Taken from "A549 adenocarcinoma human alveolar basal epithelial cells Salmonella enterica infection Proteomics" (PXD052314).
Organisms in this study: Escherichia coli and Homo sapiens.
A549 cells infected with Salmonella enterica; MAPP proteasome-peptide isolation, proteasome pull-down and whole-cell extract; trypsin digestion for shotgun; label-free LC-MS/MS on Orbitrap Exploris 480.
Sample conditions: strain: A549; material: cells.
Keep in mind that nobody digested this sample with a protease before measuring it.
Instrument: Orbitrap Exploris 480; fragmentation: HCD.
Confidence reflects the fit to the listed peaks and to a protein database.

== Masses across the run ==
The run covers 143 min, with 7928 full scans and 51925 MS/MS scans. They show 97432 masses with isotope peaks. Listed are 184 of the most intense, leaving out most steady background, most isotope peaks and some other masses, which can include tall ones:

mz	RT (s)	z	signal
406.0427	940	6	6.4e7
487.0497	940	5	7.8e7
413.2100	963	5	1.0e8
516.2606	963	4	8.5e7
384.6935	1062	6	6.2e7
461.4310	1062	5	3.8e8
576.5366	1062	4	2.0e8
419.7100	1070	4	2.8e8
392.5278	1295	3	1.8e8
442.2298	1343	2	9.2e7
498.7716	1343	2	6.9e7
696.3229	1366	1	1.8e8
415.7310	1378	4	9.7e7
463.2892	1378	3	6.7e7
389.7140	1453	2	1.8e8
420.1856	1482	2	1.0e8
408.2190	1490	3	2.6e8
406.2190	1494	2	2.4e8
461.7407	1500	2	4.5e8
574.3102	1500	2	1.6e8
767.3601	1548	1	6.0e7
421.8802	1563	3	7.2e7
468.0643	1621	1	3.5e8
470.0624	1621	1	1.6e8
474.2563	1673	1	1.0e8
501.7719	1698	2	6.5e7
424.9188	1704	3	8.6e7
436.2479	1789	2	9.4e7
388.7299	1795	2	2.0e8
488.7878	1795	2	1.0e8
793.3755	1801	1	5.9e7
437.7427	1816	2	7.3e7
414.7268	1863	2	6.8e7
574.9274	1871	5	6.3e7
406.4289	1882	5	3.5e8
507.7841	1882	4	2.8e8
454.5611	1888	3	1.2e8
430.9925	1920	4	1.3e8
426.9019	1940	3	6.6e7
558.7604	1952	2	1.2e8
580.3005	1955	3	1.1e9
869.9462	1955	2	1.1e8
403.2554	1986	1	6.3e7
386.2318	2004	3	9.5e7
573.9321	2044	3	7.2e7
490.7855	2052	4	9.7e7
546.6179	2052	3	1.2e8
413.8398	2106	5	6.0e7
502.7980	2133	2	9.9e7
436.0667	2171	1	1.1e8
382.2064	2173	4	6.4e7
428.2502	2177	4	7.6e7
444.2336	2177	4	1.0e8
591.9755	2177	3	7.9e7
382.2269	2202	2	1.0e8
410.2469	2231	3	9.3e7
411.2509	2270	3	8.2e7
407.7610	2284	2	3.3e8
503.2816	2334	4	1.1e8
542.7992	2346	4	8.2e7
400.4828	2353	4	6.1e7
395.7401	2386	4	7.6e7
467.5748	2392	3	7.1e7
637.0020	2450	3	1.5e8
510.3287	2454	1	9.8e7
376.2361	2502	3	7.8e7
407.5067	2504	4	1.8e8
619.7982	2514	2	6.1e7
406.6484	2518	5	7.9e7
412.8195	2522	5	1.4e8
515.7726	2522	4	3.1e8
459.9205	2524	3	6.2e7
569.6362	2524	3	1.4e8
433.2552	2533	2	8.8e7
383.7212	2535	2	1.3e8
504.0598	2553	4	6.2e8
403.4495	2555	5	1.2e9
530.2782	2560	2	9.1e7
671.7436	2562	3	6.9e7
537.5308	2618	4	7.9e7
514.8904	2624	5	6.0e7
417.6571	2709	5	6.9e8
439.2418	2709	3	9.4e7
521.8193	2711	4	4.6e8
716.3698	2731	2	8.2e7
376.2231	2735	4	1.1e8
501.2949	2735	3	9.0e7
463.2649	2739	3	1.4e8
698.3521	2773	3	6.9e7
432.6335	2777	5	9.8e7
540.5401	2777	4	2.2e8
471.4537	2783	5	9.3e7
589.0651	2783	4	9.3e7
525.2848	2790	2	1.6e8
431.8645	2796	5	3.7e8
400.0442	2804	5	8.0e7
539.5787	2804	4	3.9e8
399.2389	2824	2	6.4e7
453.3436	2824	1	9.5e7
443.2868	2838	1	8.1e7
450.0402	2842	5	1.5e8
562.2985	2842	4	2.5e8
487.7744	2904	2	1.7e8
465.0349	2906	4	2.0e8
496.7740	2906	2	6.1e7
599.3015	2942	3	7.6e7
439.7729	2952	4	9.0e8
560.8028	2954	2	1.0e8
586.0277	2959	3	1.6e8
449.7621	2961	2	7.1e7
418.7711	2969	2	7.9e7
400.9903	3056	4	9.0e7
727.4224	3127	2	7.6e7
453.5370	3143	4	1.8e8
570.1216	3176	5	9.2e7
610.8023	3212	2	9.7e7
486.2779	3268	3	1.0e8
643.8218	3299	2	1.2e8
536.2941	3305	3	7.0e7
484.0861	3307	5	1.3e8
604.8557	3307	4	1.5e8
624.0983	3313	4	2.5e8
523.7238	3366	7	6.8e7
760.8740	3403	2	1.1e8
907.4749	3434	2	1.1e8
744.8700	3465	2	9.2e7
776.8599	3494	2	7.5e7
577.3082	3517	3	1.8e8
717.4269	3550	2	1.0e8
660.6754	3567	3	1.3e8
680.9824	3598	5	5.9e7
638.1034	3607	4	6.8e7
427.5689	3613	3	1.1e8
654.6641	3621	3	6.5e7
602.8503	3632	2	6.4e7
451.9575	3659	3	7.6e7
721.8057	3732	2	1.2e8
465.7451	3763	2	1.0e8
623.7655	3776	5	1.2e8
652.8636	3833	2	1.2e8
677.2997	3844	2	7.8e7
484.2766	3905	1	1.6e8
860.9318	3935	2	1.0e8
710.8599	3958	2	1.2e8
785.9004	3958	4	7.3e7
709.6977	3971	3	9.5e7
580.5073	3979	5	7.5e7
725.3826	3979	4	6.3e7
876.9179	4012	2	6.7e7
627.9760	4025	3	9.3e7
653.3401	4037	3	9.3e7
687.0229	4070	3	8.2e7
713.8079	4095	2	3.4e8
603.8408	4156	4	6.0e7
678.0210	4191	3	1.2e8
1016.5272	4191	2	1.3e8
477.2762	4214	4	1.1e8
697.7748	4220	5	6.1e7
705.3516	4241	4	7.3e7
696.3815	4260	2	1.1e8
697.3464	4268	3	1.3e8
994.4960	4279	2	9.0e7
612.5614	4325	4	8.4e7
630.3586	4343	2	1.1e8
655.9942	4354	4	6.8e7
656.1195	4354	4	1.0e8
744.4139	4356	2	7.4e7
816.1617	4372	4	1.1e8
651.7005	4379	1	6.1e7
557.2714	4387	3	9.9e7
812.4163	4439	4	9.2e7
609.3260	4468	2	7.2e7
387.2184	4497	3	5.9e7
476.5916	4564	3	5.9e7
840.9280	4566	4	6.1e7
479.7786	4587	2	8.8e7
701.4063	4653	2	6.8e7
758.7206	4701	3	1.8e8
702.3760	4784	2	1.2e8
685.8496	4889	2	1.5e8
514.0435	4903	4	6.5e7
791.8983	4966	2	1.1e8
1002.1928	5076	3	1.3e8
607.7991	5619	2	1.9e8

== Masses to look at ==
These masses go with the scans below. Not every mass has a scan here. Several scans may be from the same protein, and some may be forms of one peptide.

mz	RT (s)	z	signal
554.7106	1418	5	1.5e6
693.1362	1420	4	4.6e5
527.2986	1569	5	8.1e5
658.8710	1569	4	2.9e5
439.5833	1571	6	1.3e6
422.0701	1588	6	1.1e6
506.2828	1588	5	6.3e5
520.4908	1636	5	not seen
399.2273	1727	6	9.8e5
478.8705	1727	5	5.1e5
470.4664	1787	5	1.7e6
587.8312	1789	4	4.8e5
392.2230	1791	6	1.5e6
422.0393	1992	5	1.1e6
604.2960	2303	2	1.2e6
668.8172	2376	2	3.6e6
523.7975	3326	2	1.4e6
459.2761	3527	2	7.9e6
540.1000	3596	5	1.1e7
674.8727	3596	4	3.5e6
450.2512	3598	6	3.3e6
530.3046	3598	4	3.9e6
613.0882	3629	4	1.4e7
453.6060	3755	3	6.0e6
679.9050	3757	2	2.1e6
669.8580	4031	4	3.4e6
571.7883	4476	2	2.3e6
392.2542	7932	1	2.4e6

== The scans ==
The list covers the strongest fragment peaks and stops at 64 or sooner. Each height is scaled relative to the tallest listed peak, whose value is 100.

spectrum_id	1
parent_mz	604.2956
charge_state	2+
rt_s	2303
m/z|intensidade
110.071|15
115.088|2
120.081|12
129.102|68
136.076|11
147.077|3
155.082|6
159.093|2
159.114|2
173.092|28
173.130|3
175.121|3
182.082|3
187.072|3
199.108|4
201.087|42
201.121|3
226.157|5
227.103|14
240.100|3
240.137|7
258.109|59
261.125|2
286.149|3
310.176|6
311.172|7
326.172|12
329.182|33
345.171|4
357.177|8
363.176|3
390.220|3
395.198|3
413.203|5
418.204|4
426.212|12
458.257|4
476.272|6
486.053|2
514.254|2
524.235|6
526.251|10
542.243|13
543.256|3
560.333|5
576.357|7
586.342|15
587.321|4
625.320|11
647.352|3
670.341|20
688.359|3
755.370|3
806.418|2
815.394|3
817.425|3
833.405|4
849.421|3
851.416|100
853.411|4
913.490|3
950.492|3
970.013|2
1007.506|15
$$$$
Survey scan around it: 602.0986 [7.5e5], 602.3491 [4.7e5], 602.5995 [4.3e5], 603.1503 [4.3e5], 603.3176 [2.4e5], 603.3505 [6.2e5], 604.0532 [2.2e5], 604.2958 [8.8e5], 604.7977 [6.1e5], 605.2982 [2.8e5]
Candidate: AEGVPEVSEKY, 0.99
Assigned peaks: y1 182.082, y2 310.176, y4 526.251, y5 625.320, y7 851.416, y7 2+ 426.212, y8 950.492, y9 1007.506, b2 201.087, b3 258.109, b4 357.177, y7-H2O 833.405, b3-H2O 240.100, a2 173.092, a4 329.182, int(EG) 187.072, int(PE-CO) 199.108, int(PE) 227.103, int(VPE) 326.172, int(PEVS) 413.203, int(PEVSE) 542.243, int(PEVSEK) 670.341, immonium Y 136.076

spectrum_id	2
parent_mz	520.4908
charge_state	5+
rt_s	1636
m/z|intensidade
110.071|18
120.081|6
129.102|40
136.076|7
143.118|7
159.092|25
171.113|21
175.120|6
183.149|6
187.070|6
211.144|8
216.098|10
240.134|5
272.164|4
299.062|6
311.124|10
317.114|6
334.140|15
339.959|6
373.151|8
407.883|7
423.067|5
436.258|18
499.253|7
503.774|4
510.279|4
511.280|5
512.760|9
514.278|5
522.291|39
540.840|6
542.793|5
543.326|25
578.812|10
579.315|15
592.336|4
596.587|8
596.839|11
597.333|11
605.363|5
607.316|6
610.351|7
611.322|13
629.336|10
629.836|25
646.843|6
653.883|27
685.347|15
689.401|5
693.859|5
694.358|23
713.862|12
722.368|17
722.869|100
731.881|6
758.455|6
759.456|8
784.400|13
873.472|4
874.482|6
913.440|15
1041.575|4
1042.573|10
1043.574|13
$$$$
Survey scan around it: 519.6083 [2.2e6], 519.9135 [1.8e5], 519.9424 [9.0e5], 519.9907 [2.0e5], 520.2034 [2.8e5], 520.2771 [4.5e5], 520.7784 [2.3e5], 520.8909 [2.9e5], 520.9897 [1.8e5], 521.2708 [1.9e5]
Candidate: SQKIDRLDGAHAPELTKKVQRHA, 0.90
Assigned peaks: y4 511.280, y5 610.351, y9 2+ 540.840, y10 2+ 605.363, y11 2+ 653.883, y11 3+ 436.258, y12 2+ 689.401, b2 216.098, b10 2+ 542.793, b11 2+ 611.322, b11 3+ 407.883, b12 2+ 646.843, y10-NH3 2+ 596.839, immonium H 110.071

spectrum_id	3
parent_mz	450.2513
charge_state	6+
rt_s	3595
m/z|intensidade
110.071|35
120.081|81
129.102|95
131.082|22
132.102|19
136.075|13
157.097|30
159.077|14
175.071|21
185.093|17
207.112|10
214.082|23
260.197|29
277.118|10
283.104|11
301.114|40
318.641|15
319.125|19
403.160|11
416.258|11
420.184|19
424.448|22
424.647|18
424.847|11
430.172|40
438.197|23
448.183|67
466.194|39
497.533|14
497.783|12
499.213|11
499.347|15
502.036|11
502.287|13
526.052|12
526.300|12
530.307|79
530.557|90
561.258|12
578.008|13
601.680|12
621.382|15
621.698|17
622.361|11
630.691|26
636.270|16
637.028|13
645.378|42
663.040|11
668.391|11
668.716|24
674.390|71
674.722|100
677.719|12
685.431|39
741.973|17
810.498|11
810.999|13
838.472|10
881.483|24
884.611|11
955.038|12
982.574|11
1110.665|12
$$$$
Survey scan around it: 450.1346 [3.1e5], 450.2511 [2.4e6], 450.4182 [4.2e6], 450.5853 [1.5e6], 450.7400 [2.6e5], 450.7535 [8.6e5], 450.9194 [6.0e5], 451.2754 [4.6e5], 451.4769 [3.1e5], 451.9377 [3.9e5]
Candidate: SSGSFLPSANEHLKEDLNLRLKKL, 0.99
Assigned peaks: y1 132.102, y2 260.197, y7 884.611, y8 2+ 499.347, y10 2+ 621.382, y11 2+ 685.431, y12 2+ 741.973, y13 2+ 810.498, y15 3+ 621.698, y16 3+ 645.378, y17 3+ 674.390, b2 175.071, b4 319.125, b5 466.194, b3-H2O 214.082, b4-H2O 301.114, b5-H2O 448.183, a5 438.197, int(PSANE) 499.213, int(PSANEH) 636.270, immonium H 110.071, immonium F 120.081, y17 3+ isotope 674.722, y13 2+ isotope 810.999

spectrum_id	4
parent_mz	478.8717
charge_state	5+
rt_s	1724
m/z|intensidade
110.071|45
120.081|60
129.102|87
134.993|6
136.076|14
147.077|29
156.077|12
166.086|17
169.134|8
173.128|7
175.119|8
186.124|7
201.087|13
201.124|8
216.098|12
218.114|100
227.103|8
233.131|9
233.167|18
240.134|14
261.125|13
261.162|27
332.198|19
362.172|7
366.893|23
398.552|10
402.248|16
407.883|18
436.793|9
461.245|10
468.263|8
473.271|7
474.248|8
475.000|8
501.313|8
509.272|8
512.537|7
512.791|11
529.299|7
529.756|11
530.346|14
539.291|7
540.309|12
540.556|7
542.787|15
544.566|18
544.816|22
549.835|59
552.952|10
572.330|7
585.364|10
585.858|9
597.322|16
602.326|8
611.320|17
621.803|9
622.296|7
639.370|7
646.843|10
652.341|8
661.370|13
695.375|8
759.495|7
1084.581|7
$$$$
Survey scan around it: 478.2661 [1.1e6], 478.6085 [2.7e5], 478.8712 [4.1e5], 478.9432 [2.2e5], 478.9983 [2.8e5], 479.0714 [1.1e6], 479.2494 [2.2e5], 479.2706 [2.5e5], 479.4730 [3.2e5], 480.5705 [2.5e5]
Against scan 2, the neutral mass is about 208.10 Da lighter. The peaks in common include scan 2's b2, b10 2+, b11 2+, b11 3+ and b12 2+. Moved by the same mass, divided by the ion's charge: scan 2's y5 to 402.248 (y3 here), y9 2+ to 436.793 (y7 2+ here), y10 2+ to 501.313 (y8 2+ here), y11 2+ to 549.835 (y9 2+ here), y11 3+ to 366.893 (y9 3+ here).
Candidate: SQKIDRLDGAHAPELTKKVQR, 0.99
Assigned peaks: y1 175.119, y3 402.248, y4 530.346, y6 759.495, y7 2+ 436.793, y8 2+ 501.313, y9 2+ 549.835, y9 3+ 366.893, y10 2+ 585.364, b2 216.098, b10 1084.581, b10 2+ 542.787, b11 2+ 611.320, b11 3+ 407.883, b12 2+ 646.843, b13 2+ 695.375, b11-H2O 2+ 602.326, immonium H 110.071

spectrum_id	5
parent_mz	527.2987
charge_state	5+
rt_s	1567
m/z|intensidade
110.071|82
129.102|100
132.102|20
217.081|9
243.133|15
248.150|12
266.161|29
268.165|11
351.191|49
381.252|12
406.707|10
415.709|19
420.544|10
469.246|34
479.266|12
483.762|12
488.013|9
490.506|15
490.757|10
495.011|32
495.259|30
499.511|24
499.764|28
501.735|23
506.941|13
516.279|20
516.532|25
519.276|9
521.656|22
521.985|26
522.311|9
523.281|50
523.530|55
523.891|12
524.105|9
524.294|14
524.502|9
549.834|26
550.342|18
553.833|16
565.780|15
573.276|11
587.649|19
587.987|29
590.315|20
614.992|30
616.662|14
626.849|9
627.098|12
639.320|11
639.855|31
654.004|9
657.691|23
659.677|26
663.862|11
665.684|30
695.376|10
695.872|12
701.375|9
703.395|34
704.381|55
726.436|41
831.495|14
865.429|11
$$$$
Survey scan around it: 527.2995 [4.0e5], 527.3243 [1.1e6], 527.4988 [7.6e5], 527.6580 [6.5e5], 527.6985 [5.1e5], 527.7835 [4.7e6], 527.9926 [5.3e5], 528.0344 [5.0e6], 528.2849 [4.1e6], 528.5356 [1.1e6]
Candidate: KNSQKIDRLDGAHAPELTKKVQR, 0.60
Assigned peaks: y9 2+ 549.834, b12 2+ 663.862, b16 3+ 587.649, prec-NH3 5+ 523.891, immonium H 110.071, b16 3+ isotope 587.987

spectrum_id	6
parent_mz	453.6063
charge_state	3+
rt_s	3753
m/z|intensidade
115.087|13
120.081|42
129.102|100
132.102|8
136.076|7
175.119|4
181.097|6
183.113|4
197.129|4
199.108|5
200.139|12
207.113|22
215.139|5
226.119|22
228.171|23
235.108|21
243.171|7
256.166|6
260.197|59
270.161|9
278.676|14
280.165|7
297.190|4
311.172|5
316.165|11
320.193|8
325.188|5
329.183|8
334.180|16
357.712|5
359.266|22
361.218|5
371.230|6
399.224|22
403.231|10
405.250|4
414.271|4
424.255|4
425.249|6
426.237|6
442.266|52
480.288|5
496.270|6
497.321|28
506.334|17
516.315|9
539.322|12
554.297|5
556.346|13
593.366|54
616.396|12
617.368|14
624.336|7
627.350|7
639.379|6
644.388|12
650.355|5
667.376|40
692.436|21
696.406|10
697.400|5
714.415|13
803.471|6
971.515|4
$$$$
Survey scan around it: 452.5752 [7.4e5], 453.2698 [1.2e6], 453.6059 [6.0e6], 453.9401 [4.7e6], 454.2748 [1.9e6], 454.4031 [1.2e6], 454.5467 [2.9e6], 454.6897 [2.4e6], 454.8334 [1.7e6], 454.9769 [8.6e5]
Candidate: AKELPQVSFVKL, 0.99
Assigned peaks: y1 132.102, y2 260.197, y3 359.266, y4 506.334, y5 593.366, y5 2+ 297.190, y6 692.436, y11 2+ 644.388, b2 200.139, b3 329.183, b4 442.266, b5 539.322, b5 2+ 270.161, b6 667.376, y2-NH3 243.171, y7-NH3 803.471, b2-NH3 183.113, b3-H2O 311.172, b4-H2O 424.255, b6-NH3 650.355, b6-H2O 2+ 325.188, a4 414.271, a6 639.379, int(SF-CO) 207.113, int(PQ) 226.119, int(VK) 228.171, int(SF) 235.108, int(KEL) 371.230, immonium F 120.081

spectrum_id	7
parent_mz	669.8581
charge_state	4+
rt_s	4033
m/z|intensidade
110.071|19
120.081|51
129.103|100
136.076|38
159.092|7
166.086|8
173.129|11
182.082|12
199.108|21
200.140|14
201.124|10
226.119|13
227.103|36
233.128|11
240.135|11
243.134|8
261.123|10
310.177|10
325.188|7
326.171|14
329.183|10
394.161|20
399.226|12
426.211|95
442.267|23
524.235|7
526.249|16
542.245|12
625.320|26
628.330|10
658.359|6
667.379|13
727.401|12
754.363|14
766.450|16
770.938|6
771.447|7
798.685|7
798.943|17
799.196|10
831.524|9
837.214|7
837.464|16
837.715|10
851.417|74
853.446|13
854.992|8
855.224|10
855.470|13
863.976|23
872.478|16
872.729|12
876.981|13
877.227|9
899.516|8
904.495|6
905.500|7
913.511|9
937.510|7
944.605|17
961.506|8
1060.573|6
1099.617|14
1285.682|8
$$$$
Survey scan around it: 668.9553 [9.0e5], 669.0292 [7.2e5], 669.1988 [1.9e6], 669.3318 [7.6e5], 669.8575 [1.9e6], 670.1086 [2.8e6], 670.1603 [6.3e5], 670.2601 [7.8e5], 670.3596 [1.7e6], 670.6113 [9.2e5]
Relative to scan 6, this peptide measures about 1317.61 Da heavier. Recurring here: that scan's b2, b3, b4 and b6.
Candidate: AKELPQVSFVKLEAEGVPEVSEKY, 0.99
Assigned peaks: y1 182.082, y2 310.177, y4 526.249, y5 625.320, y6 754.363, y7 851.417, y7 2+ 426.211, b2 200.140, b3 329.183, b4 442.267, b6 667.379, b7 766.450, b10 1099.617, b14 2+ 770.938, b16 2+ 863.976, b17 2+ 913.511, b6-H2O 2+ 325.188, b17-H2O 2+ 904.495, int(PE-CO) 199.108, int(PQ) 226.119, int(PE) 227.103, int(EL) 243.134, int(VPE) 326.171, int(PEVSE) 542.245, int(PQVSFV) 658.359, immonium F 120.081, immonium Y 136.076

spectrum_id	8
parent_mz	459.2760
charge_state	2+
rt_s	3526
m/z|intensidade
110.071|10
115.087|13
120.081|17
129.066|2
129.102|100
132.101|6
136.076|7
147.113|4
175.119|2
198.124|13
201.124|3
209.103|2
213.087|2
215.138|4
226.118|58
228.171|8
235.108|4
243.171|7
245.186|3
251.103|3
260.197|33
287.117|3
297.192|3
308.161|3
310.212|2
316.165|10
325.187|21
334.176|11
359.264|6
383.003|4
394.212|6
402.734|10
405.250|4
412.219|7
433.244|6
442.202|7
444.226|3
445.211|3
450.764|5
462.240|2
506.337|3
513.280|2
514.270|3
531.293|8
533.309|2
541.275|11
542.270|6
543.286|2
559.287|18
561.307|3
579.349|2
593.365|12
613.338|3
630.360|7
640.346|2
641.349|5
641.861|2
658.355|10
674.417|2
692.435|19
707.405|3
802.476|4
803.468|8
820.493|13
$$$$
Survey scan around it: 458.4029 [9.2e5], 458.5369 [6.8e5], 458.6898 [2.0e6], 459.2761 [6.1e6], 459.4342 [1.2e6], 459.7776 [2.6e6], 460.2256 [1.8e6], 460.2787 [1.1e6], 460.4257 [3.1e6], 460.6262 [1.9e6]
Compared with scan 6, this peptide measures about 441.26 Da lighter. Recurring here: scan 6's y1, y2, y3, y4, y5 and y6. Moved by the same mass: that scan's b6 to 226.118 (b2 here).
Candidate: PQVSFVKL, 0.99
Assigned peaks: y1 132.101, y2 260.197, y3 359.264, y4 506.337, y5 593.365, y6 692.435, y7 820.493, b2 226.118, b3 325.187, b4 412.219, b5 559.287, b6 658.355, y2-NH3 243.171, y6-H2O 674.417, y7-H2O 802.476, y7-NH3 803.468, b3-NH3 308.161, b4-H2O 394.212, b5-H2O 541.275, b6-H2O 640.346, a2 198.124, a5 531.293, a6 630.360, prec-NH3 2+ 450.764, int(VK) 228.171, int(SF) 235.108, int(VSF-H2O) 316.165, int(VSF) 334.176, int(VSFV) 433.244, immonium F 120.081

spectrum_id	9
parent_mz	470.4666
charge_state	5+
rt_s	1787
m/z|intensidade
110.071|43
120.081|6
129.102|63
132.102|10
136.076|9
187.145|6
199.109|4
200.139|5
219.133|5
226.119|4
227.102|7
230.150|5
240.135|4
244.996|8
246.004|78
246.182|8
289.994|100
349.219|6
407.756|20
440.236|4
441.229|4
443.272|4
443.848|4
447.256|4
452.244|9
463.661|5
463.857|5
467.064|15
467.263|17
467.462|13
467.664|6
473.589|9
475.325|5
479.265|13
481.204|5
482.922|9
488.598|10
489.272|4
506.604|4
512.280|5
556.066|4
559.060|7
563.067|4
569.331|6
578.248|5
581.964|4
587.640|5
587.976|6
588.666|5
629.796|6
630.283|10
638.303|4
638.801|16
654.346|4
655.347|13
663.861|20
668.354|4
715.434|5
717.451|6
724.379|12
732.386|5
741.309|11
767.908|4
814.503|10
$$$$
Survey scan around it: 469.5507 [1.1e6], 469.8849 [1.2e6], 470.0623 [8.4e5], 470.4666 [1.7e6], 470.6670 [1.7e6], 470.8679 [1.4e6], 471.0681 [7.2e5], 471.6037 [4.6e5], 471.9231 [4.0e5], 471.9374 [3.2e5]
Candidate: KNSQKIDRLDGAHAPELTKKV, 0.90
Assigned peaks: y2 246.182, y4 475.325, y6 717.451, y7 814.503, y7 2+ 407.756, y8 2+ 443.272, b12 2+ 663.861, b13 2+ 732.386, b13 3+ 488.598, b14 2+ 767.908, b14 3+ 512.280, b16 3+ 587.640, b2-NH3 226.119, b12-NH3 2+ 655.347, prec-NH3 5+ 467.064, int(PELTK) 569.331, immonium H 110.071, prec-NH3 5+ isotope 467.263, prec-NH3 5+ 2nd isotope 467.462, prec-NH3 5+ 3rd isotope 467.664, b16 3+ isotope 587.976

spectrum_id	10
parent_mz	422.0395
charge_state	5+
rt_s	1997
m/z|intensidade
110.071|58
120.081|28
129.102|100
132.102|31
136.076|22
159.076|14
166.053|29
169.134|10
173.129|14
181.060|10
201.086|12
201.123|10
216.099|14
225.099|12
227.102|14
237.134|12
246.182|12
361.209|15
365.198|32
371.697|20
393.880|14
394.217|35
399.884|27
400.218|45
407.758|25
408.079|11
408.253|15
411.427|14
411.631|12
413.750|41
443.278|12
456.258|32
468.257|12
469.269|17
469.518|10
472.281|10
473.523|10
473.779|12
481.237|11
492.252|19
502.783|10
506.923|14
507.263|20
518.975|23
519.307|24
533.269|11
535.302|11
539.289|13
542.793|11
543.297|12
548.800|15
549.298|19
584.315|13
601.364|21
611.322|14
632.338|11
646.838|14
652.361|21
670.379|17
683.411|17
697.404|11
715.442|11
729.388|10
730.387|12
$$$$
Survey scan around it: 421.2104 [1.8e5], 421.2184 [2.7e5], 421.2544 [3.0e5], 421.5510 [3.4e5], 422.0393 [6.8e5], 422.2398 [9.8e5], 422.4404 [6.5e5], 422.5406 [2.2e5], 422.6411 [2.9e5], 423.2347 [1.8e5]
Compared with scan 9, the neutral mass is about 242.14 Da lighter. The peaks in common include that scan's y2, y7 2+ and y8 2+. Shifted by that mass, divided by the ion's charge: scan 9's b12 2+ to 542.793 (b10 2+ here), b13 2+ to 611.322 (b11 2+ here), b14 2+ to 646.838 (b12 2+ here), b16 3+ to 506.923 (b14 3+ here).
Candidate: SQKIDRLDGAHAPELTKKV, 0.90
Assigned peaks: y2 246.182, y7 2+ 407.758, y8 2+ 443.278, b2 216.099, b9 2+ 507.263, b10 2+ 542.793, b11 2+ 611.322, b12 2+ 646.838, b14 3+ 506.923, immonium H 110.071, b10 2+ isotope 543.297

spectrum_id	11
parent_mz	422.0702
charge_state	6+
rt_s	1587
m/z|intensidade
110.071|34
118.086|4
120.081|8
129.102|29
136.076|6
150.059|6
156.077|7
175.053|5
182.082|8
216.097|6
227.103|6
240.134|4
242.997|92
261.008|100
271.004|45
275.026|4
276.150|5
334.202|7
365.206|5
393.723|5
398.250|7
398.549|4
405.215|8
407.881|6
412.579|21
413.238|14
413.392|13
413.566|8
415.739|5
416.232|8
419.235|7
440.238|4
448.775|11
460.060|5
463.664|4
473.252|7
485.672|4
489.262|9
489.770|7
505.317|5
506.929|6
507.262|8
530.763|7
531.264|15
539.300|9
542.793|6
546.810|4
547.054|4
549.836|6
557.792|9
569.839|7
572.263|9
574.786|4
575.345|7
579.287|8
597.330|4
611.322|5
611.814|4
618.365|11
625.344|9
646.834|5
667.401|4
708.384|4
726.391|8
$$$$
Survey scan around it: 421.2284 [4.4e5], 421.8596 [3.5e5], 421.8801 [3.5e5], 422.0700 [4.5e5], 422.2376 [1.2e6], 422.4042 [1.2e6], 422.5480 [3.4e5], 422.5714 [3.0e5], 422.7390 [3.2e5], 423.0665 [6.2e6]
Compared with scan 2, this peptide measures about 71.04 Da lighter. The peaks in common include that scan's b2, b10 2+, b11 2+, b11 3+ and b12 2+. Shifted by that mass, divided by the ion's charge: scan 2's y4 to 440.238 (y3 here), y5 to 539.300 (y4 here), y9 2+ to 505.317 (y8 2+ here), y10 2+ to 569.839 (y9 2+ here), y11 2+ to 618.365 (y10 2+ here).
Candidate: SQKIDRLDGAHAPELTKKVQRH, 0.99
Assigned peaks: y1 156.077, y3 440.238, y4 539.300, y5 667.401, y5 2+ 334.202, y6 2+ 398.250, y7 2+ 448.775, y8 2+ 505.317, y9 2+ 569.839, y10 2+ 618.365, y10 3+ 412.579, b2 216.097, b10 2+ 542.793, b11 2+ 611.322, b11 3+ 407.881, b12 2+ 646.834, b14 3+ 506.929, prec-NH3 6+ 419.235, immonium H 110.071, b14 3+ isotope 507.262

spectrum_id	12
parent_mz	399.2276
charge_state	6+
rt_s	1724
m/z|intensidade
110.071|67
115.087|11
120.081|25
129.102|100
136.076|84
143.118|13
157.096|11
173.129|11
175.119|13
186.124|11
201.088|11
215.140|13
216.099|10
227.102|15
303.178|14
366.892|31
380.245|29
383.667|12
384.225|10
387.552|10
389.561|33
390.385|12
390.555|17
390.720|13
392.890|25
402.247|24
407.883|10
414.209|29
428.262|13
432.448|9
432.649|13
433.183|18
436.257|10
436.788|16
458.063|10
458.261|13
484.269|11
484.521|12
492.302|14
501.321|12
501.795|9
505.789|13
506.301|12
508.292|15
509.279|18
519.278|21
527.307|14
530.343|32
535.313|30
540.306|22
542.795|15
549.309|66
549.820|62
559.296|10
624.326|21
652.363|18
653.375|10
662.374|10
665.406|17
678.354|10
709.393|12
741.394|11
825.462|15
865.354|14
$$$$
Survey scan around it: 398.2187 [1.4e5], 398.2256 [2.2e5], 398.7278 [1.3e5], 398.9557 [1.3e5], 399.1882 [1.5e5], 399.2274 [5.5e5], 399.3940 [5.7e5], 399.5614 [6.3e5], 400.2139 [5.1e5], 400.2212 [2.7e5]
The same neutral mass as scan 4, at another charge and at about the same time. Recurring here: that scan's b2, b10 2+, b11 3+, y1, y3, y4, y7 2+ and y9 3+.
Candidate: SQKIDRLDGAHAPELTKKVQR, 0.99
Assigned peaks: y1 175.119, y2 303.178, y3 402.247, y4 530.343, y6 2+ 380.245, y7 2+ 436.788, y9 3+ 366.892, y11 3+ 436.257, b2 216.099, b10 2+ 542.795, b11 3+ 407.883, y8-H2O 2+ 492.302, y13-NH3 2+ 709.393, immonium H 110.071

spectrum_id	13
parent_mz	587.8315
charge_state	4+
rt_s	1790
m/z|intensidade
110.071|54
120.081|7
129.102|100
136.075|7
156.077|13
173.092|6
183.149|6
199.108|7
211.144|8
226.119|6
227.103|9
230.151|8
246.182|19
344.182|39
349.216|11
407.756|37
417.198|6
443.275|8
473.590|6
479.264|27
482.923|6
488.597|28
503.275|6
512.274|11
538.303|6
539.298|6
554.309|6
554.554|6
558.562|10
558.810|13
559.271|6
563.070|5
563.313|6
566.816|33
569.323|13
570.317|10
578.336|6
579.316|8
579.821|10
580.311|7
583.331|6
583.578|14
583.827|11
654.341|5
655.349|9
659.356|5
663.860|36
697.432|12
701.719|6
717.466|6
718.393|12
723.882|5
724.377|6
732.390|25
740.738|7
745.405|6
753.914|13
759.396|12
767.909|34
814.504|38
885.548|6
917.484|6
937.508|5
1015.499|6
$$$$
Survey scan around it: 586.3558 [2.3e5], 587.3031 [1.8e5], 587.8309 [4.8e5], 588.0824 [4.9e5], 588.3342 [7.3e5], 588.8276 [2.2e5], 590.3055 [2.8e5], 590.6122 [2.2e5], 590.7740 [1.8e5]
Same neutral mass as scan 9, at another charge and at about the same time. Shared peaks include scan 9's b13 2+, b13 3+, b14 2+, b14 3+, y2, y7, y7 2+ and y8 2+.
Candidate: KNSQKIDRLDGAHAPELTKKV, 0.90
Assigned peaks: y2 246.182, y7 814.504, y7 2+ 407.756, y8 885.548, y8 2+ 443.275, y20 3+ 740.738, b12 2+ 663.860, b13 2+ 732.390, b13 3+ 488.597, b14 2+ 767.909, b14 3+ 512.274, b17 2+ 937.508, b19 3+ 701.719, b2-NH3 226.119, b12-NH3 2+ 655.349, b13-NH3 2+ 723.882, b14-NH3 2+ 759.396, prec-H2O 4+ 583.331, prec-NH3 4+ 583.578, int(PE-CO) 199.108, int(PE) 227.103, int(TK) 230.151, int(ELT) 344.182, immonium H 110.071, prec-NH3 4+ isotope 583.827, b13-NH3 2+ isotope 724.377

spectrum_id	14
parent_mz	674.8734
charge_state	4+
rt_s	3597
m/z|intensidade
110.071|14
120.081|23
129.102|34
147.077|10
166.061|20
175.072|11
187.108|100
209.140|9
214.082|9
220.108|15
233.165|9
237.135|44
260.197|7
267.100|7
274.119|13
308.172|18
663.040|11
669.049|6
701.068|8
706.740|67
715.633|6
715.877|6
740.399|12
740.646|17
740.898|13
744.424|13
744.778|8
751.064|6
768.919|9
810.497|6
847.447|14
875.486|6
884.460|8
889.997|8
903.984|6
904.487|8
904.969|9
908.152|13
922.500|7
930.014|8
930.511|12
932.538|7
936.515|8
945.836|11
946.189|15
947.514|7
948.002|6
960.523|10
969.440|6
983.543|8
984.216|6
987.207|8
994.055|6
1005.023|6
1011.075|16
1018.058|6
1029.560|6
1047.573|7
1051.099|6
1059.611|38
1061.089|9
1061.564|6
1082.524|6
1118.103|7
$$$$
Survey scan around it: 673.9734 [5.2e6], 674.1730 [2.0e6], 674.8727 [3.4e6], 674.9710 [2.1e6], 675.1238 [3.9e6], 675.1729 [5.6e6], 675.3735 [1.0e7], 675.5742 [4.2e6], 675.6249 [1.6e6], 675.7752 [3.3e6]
The same neutral mass as scan 3, in a different charge state and at about the same time. Shared peaks include scan 3's b2, y2 and y13 2+.
Candidate: SSGSFLPSANEHLKEDLNLRLKKL, 0.90
Assigned peaks: y2 260.197, y13 2+ 810.497, y17 2+ 1011.075, y18 2+ 1059.611, y18 3+ 706.740, y19 3+ 744.424, b2 175.072, y18-NH3 2+ 1051.099, b3-H2O 214.082, a2 147.077, immonium H 110.071, immonium F 120.081

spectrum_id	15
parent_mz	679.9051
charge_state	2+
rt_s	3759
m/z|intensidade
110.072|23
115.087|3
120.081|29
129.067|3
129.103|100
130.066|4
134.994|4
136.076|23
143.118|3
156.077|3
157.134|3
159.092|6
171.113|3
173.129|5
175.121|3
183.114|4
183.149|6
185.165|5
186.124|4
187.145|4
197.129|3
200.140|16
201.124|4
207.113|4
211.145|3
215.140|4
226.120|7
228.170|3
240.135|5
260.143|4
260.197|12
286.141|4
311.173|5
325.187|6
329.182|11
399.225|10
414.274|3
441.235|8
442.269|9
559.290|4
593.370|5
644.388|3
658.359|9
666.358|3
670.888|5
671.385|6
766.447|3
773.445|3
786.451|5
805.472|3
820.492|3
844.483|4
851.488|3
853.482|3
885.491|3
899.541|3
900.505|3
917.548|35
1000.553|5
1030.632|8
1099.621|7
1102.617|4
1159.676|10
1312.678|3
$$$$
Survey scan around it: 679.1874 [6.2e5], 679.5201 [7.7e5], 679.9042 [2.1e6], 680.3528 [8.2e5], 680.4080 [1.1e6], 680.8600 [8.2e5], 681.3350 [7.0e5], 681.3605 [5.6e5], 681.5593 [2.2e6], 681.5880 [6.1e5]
The same neutral mass as scan 6, in a different charge state and at about the same time. The peaks in common include that scan's b2, b3, b4, y2, y5 and y11 2+.
Candidate: AKELPQVSFVKL, 0.99
Assigned peaks: y2 260.197, y5 593.370, y7 820.492, y8 917.548, y9 1030.632, y10 1159.676, y11 2+ 644.388, b2 200.140, b3 329.182, b4 442.269, b7 766.447, b8 853.482, b9 1000.553, b10 1099.621, y8-H2O 899.541, b2-NH3 183.114, b3-H2O 311.173, b6-H2O 2+ 325.187, a4 414.274, int(PQVSF) 559.290, int(PQVSFV) 658.359, immonium F 120.081

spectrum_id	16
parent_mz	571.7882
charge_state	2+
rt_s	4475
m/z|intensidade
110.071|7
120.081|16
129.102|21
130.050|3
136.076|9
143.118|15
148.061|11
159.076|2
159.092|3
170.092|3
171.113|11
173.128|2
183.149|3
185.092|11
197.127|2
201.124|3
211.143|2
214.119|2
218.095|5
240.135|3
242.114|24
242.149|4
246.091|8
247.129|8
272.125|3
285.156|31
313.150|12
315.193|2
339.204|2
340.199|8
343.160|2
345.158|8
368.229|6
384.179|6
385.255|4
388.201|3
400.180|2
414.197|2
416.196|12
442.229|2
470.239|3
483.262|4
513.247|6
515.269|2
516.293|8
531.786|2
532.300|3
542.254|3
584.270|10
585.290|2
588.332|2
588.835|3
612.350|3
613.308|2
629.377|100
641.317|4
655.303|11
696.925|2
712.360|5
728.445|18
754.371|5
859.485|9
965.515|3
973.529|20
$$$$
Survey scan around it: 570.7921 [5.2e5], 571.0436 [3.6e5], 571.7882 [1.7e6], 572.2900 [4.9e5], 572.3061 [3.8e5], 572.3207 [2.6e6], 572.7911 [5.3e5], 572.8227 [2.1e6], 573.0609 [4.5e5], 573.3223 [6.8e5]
Candidate: [Acetyl]-AAGAAEAAVAAVE, 0.99
Assigned peaks: y1 148.061, y2 247.129, b2 185.092, b3 242.114, b4 313.150, b7 584.270, b8 655.303, b9 754.371, y1-H2O 130.050, a3 214.119
Looks chimeric with: AVNMVPFPRL, charge 2, m/z 572.32; its peaks: b2 171.113, b3 285.156, y3 385.255, b4 416.196, y5 629.377, y6 728.445, y7 859.485, y8 973.529

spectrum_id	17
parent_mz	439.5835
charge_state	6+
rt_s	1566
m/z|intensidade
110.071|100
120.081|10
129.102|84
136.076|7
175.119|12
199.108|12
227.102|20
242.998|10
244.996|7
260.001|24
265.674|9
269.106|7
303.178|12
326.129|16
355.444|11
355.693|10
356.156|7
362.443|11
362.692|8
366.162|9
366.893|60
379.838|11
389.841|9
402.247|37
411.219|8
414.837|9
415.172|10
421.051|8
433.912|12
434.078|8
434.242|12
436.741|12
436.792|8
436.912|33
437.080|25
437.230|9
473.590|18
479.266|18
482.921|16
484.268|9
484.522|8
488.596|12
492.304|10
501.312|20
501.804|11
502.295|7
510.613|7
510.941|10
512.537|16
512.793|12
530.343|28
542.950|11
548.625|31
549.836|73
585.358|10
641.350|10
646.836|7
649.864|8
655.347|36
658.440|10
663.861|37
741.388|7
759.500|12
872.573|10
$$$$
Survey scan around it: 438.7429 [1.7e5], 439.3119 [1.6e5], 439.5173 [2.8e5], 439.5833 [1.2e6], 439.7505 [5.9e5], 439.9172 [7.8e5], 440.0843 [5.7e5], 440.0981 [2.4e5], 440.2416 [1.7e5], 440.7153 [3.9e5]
Relative to scan 4, this peptide measures about 242.14 Da heavier. Recurring here: that scan's y1, y3, y4, y7 2+, y8 2+, y9 2+, y9 3+ and y10 2+. Shifted by that mass, divided by the ion's charge: that scan's b10 2+ to 663.861 (b12 2+ here), b11 3+ to 488.596 (b13 3+ here).
Candidate: KNSQKIDRLDGAHAPELTKKVQR, 0.90
Assigned peaks: y1 175.119, y2 303.178, y3 402.247, y4 530.343, y4 2+ 265.674, y5 658.440, y7 872.573, y7 2+ 436.792, y8 2+ 501.312, y9 2+ 549.836, y9 3+ 366.893, y10 2+ 585.358, b12 2+ 663.861, b13 3+ 488.596, y8-H2O 2+ 492.304, b12-NH3 2+ 655.347, prec-NH3 6+ 436.741, int(PE-CO) 199.108, int(PE) 227.102, immonium H 110.071, prec-NH3 6+ isotope 436.912, prec-NH3 6+ 2nd isotope 437.080

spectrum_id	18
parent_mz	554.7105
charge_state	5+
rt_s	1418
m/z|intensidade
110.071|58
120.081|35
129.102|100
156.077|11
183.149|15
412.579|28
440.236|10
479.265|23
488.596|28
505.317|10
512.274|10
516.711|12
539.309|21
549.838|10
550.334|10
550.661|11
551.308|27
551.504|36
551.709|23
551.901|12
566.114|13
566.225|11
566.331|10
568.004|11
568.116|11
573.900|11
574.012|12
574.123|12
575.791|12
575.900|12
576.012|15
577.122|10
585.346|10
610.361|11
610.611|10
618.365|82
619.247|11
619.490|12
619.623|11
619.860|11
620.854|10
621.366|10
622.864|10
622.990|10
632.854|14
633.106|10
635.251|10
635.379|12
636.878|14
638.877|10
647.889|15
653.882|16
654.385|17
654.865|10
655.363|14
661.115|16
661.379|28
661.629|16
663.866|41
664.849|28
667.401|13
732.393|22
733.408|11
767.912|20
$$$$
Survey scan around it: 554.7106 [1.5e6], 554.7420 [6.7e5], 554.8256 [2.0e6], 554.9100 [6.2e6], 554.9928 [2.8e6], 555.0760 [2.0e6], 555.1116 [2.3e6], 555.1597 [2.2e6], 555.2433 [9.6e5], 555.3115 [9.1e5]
Relative to scan 17, this peptide measures about 137.06 Da heavier. Shared peaks include that scan's b12 2+ and b13 3+. Shifted by that mass, divided by the ion's charge: that scan's y2 to 440.236 (y3 here), y3 to 539.309 (y4 here), y4 to 667.401 (y5 here), y7 2+ to 505.317 (y8 2+ here), y9 2+ to 618.365 (y10 2+ here).
Candidate: KNSQKIDRLDGAHAPELTKKVQRH, 0.90
Assigned peaks: y1 156.077, y3 440.236, y4 539.309, y5 667.401, y8 2+ 505.317, y10 2+ 618.365, y10 3+ 412.579, y11 2+ 653.882, b12 2+ 663.866, b13 2+ 732.393, b13 3+ 488.596, b14 2+ 767.912, b14 3+ 512.274, prec-NH3 5+ 551.308, immonium H 110.071, prec-NH3 5+ isotope 551.504, prec-NH3 5+ 2nd isotope 551.709, y11 2+ isotope 654.385

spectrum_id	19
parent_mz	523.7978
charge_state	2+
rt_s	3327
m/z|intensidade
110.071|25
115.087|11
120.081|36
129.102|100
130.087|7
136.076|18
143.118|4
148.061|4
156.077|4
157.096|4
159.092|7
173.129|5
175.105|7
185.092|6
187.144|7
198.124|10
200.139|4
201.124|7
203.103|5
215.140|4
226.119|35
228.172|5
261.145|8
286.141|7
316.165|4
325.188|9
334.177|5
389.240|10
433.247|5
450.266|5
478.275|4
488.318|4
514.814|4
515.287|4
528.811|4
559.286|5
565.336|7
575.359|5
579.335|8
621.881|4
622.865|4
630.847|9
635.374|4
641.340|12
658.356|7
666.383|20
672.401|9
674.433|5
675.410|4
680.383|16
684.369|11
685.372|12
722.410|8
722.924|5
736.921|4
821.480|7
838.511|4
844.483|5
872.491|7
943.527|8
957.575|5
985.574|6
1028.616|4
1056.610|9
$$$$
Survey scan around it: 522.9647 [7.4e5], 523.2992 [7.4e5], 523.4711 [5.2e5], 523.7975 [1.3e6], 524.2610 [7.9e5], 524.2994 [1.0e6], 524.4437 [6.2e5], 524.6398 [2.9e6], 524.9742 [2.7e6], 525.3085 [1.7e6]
Relative to scan 8, this peptide measures about 129.04 Da heavier. Shared peaks include scan 8's b2, b3, b5 and b6. Moved by the same mass: scan 8's y1 to 261.145 (y2 here), y2 to 389.240 (y3 here), y4 to 635.374 (y5 here), y5 to 722.410 (y6 here), y6 to 821.480 (y7 here).
Candidate: PQVSFVKLE, 0.99
Assigned peaks: y1 148.061, y2 261.145, y3 389.240, y5 635.374, y6 722.410, y7 821.480, b2 226.119, b3 325.188, b5 559.286, b6 658.356, a2 198.124, prec-NH3 2+ 515.287, int(VSF-H2O) 316.165, int(VSF) 334.177, int(VSFV) 433.247, immonium F 120.081

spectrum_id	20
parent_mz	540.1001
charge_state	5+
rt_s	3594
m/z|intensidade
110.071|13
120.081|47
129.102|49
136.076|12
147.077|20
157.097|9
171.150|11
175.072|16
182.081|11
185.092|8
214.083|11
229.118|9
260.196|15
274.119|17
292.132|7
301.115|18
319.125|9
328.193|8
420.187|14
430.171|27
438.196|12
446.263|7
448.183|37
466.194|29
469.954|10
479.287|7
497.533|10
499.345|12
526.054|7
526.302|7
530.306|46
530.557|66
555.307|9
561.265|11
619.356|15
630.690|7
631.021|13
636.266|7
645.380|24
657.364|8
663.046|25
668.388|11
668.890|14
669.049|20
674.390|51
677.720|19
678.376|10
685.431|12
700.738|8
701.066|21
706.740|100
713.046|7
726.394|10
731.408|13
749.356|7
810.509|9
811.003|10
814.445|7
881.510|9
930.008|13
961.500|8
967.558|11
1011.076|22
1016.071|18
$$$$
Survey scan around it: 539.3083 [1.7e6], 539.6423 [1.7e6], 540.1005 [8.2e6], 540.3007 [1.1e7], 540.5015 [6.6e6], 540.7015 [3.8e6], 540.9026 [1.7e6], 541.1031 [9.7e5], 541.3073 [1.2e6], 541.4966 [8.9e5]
Same neutral mass as scan 3, at another charge and at about the same time. The peaks in common include scan 3's b4, b5, y2, y8 2+, y11 2+, y13 2+, y16 3+ and y17 3+.
Candidate: SSGSFLPSANEHLKEDLNLRLKKL, 0.90
Assigned peaks: y2 260.196, y8 2+ 499.345, y11 2+ 685.431, y13 2+ 810.509, y16 2+ 967.558, y16 3+ 645.380, y17 2+ 1011.076, y17 3+ 674.390, y18 3+ 706.740, b2 175.072, b4 319.125, b5 466.194, b3-H2O 214.083, b4-H2O 301.115, b5-H2O 448.183, b6-H2O 561.265, a2 147.077, a5 438.196, int(PS-CO) 157.097, int(PS) 185.092, int(DL) 229.118, int(GSF-H2O) 274.119, int(GSF) 292.132, immonium H 110.071, immonium F 120.081, y13 2+ isotope 811.003

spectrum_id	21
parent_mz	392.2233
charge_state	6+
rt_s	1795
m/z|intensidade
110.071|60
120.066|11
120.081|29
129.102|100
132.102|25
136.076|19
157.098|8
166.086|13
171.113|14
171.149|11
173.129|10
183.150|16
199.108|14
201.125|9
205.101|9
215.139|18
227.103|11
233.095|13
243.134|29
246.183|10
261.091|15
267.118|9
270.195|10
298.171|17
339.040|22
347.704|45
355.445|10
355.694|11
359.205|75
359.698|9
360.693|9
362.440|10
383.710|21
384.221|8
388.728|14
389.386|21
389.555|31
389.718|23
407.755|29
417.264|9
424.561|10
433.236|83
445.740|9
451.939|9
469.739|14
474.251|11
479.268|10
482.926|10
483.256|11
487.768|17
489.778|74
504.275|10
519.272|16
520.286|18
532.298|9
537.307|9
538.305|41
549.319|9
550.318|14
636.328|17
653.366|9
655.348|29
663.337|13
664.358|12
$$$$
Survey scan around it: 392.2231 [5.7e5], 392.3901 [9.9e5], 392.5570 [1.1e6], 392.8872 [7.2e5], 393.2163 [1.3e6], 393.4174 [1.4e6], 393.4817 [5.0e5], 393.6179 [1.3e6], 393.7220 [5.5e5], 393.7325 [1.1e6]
Candidate: KNSQKIDRLDGAHAPELTKKV, 0.60
Assigned peaks: y2 246.183, y7 2+ 407.755, y11 3+ 384.221, b12-NH3 2+ 655.348, prec-NH3 6+ 389.386, immonium H 110.071, prec-NH3 6+ isotope 389.555, prec-NH3 6+ 2nd isotope 389.718

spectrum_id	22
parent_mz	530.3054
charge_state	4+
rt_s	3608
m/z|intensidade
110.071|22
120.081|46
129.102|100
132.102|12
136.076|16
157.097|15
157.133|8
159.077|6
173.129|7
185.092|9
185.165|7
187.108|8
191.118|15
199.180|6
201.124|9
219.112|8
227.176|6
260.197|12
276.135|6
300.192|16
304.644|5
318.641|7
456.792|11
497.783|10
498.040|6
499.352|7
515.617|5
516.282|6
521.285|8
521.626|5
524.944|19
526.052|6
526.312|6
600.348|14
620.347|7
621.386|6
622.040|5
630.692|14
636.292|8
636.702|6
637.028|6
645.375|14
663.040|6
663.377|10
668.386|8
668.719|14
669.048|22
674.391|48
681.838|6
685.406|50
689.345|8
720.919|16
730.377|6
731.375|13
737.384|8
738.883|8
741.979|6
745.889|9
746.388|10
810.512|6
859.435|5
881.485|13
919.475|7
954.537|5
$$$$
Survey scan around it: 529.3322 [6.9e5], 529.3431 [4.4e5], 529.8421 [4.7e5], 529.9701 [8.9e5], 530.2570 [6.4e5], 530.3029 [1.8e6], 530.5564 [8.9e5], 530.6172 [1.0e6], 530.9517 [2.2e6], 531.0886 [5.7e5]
Against scan 20, the neutral mass is about 578.27 Da lighter. The peaks in common include that scan's y2, y8 2+, y13 2+, y16 3+ and y17 3+.
Candidate: PSANEHLKEDLNLRLKKL, 0.90
Assigned peaks: y1 132.102, y2 260.197, y8 2+ 499.352, y10 2+ 621.386, y12 2+ 741.979, y13 2+ 810.512, y16 3+ 645.375, y17 3+ 674.391, b2 185.092, b6 2+ 318.641, b13 2+ 731.375, b16 3+ 620.347, b17 3+ 663.040, b8-H2O 859.435, a2 157.097, prec-NH3 4+ 526.052, immonium H 110.071, b17 3+ isotope 663.377

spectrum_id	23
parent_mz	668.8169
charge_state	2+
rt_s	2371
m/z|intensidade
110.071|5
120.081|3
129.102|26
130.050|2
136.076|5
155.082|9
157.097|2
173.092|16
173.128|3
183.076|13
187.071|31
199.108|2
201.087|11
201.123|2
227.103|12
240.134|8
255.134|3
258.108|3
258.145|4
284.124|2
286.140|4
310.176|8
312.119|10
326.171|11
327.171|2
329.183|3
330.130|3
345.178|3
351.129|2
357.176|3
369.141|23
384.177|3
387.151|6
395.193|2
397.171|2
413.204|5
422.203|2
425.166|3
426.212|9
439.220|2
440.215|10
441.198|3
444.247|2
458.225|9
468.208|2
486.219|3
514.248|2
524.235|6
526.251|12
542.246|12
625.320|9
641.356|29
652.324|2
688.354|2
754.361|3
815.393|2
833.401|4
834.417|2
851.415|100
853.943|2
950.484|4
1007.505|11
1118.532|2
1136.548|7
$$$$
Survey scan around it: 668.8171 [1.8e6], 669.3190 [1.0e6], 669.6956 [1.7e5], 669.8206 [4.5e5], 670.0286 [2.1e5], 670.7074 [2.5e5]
Compared with scan 1, the neutral mass is about 129.04 Da heavier. Recurring here: that scan's y2, y4, y5, y7, y7 2+, y8 and y9. Shifted by that mass: scan 1's b2 to 330.130 (b3 here), b3 to 387.151 (b4 here), b4 to 486.219 (b5 here).
Candidate: EAEGVPEVSEKY, 0.99
Assigned peaks: y2 310.176, y3 439.220, y4 526.251, y5 625.320, y6 754.361, y7 851.415, y7 2+ 426.212, y8 950.484, y9 1007.505, y10 1136.548, b2 201.087, b3 330.130, b4 387.151, b5 486.219, y7-H2O 833.401, y10-H2O 1118.532, b2-H2O 183.076, b3-H2O 312.119, b4-H2O 369.141, b5-H2O 468.208, a2 173.092, a5 458.225, int(GV-CO) 129.102, int(GV) 157.097, int(EG) 187.071, int(PE-CO) 199.108, int(PE) 227.103, int(EK-H2O) 240.134, int(AEG) 258.108, int(EK) 258.145, int(EGV) 286.140, int(VPE) 326.171, int(SEK) 345.178, int(AEGV) 357.176, int(PEVS) 413.204, int(VSEK) 444.247, int(PEVSE) 542.246, immonium Y 136.076

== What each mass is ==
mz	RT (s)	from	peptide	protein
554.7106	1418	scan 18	KNSQKIDRLDGAHAPELTKKVQRH	GLRX3
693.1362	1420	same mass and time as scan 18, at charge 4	KNSQKIDRLDGAHAPELTKKVQRH	GLRX3
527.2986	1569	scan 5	KNSQKIDRLDGAHAPELTKKVQR (uncertain)	GLRX3, if the peptide is right
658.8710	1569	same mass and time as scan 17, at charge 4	KNSQKIDRLDGAHAPELTKKVQR	GLRX3
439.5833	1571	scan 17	KNSQKIDRLDGAHAPELTKKVQR	GLRX3
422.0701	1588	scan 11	SQKIDRLDGAHAPELTKKVQRH	GLRX3
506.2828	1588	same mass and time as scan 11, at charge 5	SQKIDRLDGAHAPELTKKVQRH	GLRX3
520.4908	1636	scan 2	SQKIDRLDGAHAPELTKKVQRHA	GLRX3
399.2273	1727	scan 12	SQKIDRLDGAHAPELTKKVQR	GLRX3
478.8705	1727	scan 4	SQKIDRLDGAHAPELTKKVQR	GLRX3
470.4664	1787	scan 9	KNSQKIDRLDGAHAPELTKKV	GLRX3
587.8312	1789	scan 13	KNSQKIDRLDGAHAPELTKKV	GLRX3
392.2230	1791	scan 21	KNSQKIDRLDGAHAPELTKKV (uncertain)	GLRX3, if the peptide is right
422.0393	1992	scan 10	SQKIDRLDGAHAPELTKKV	GLRX3
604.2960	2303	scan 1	AEGVPEVSEKY	GLRX3
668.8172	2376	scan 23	EAEGVPEVSEKY	GLRX3
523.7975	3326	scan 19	PQVSFVKLE	GLRX3
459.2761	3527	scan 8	PQVSFVKL	GLRX3
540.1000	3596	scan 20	SSGSFLPSANEHLKEDLNLRLKKL	GLRX3
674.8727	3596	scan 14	SSGSFLPSANEHLKEDLNLRLKKL	GLRX3
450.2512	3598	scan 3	SSGSFLPSANEHLKEDLNLRLKKL	GLRX3
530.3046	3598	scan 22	PSANEHLKEDLNLRLKKL	GLRX3
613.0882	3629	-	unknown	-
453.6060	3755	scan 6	AKELPQVSFVKL	GLRX3
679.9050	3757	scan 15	AKELPQVSFVKL	GLRX3
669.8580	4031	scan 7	AKELPQVSFVKLEAEGVPEVSEKY	GLRX3
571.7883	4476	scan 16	[Acetyl]-AAGAAEAAVAAVE	GLRX3
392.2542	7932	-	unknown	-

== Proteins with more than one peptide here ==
- Scans 1, 2, 3, 4, 6, 7, 8, 9, 10, 11, 12, 13, 14, 15, 16, 17, 18, 19, 20, 22 and 23: 16 peptides of Glutaredoxin-3 (GLRX3, O76003). These scans cover residues 2-14, 57-80 and 92-140 of its 335 residues. Scans 5 and 21 may belong here too.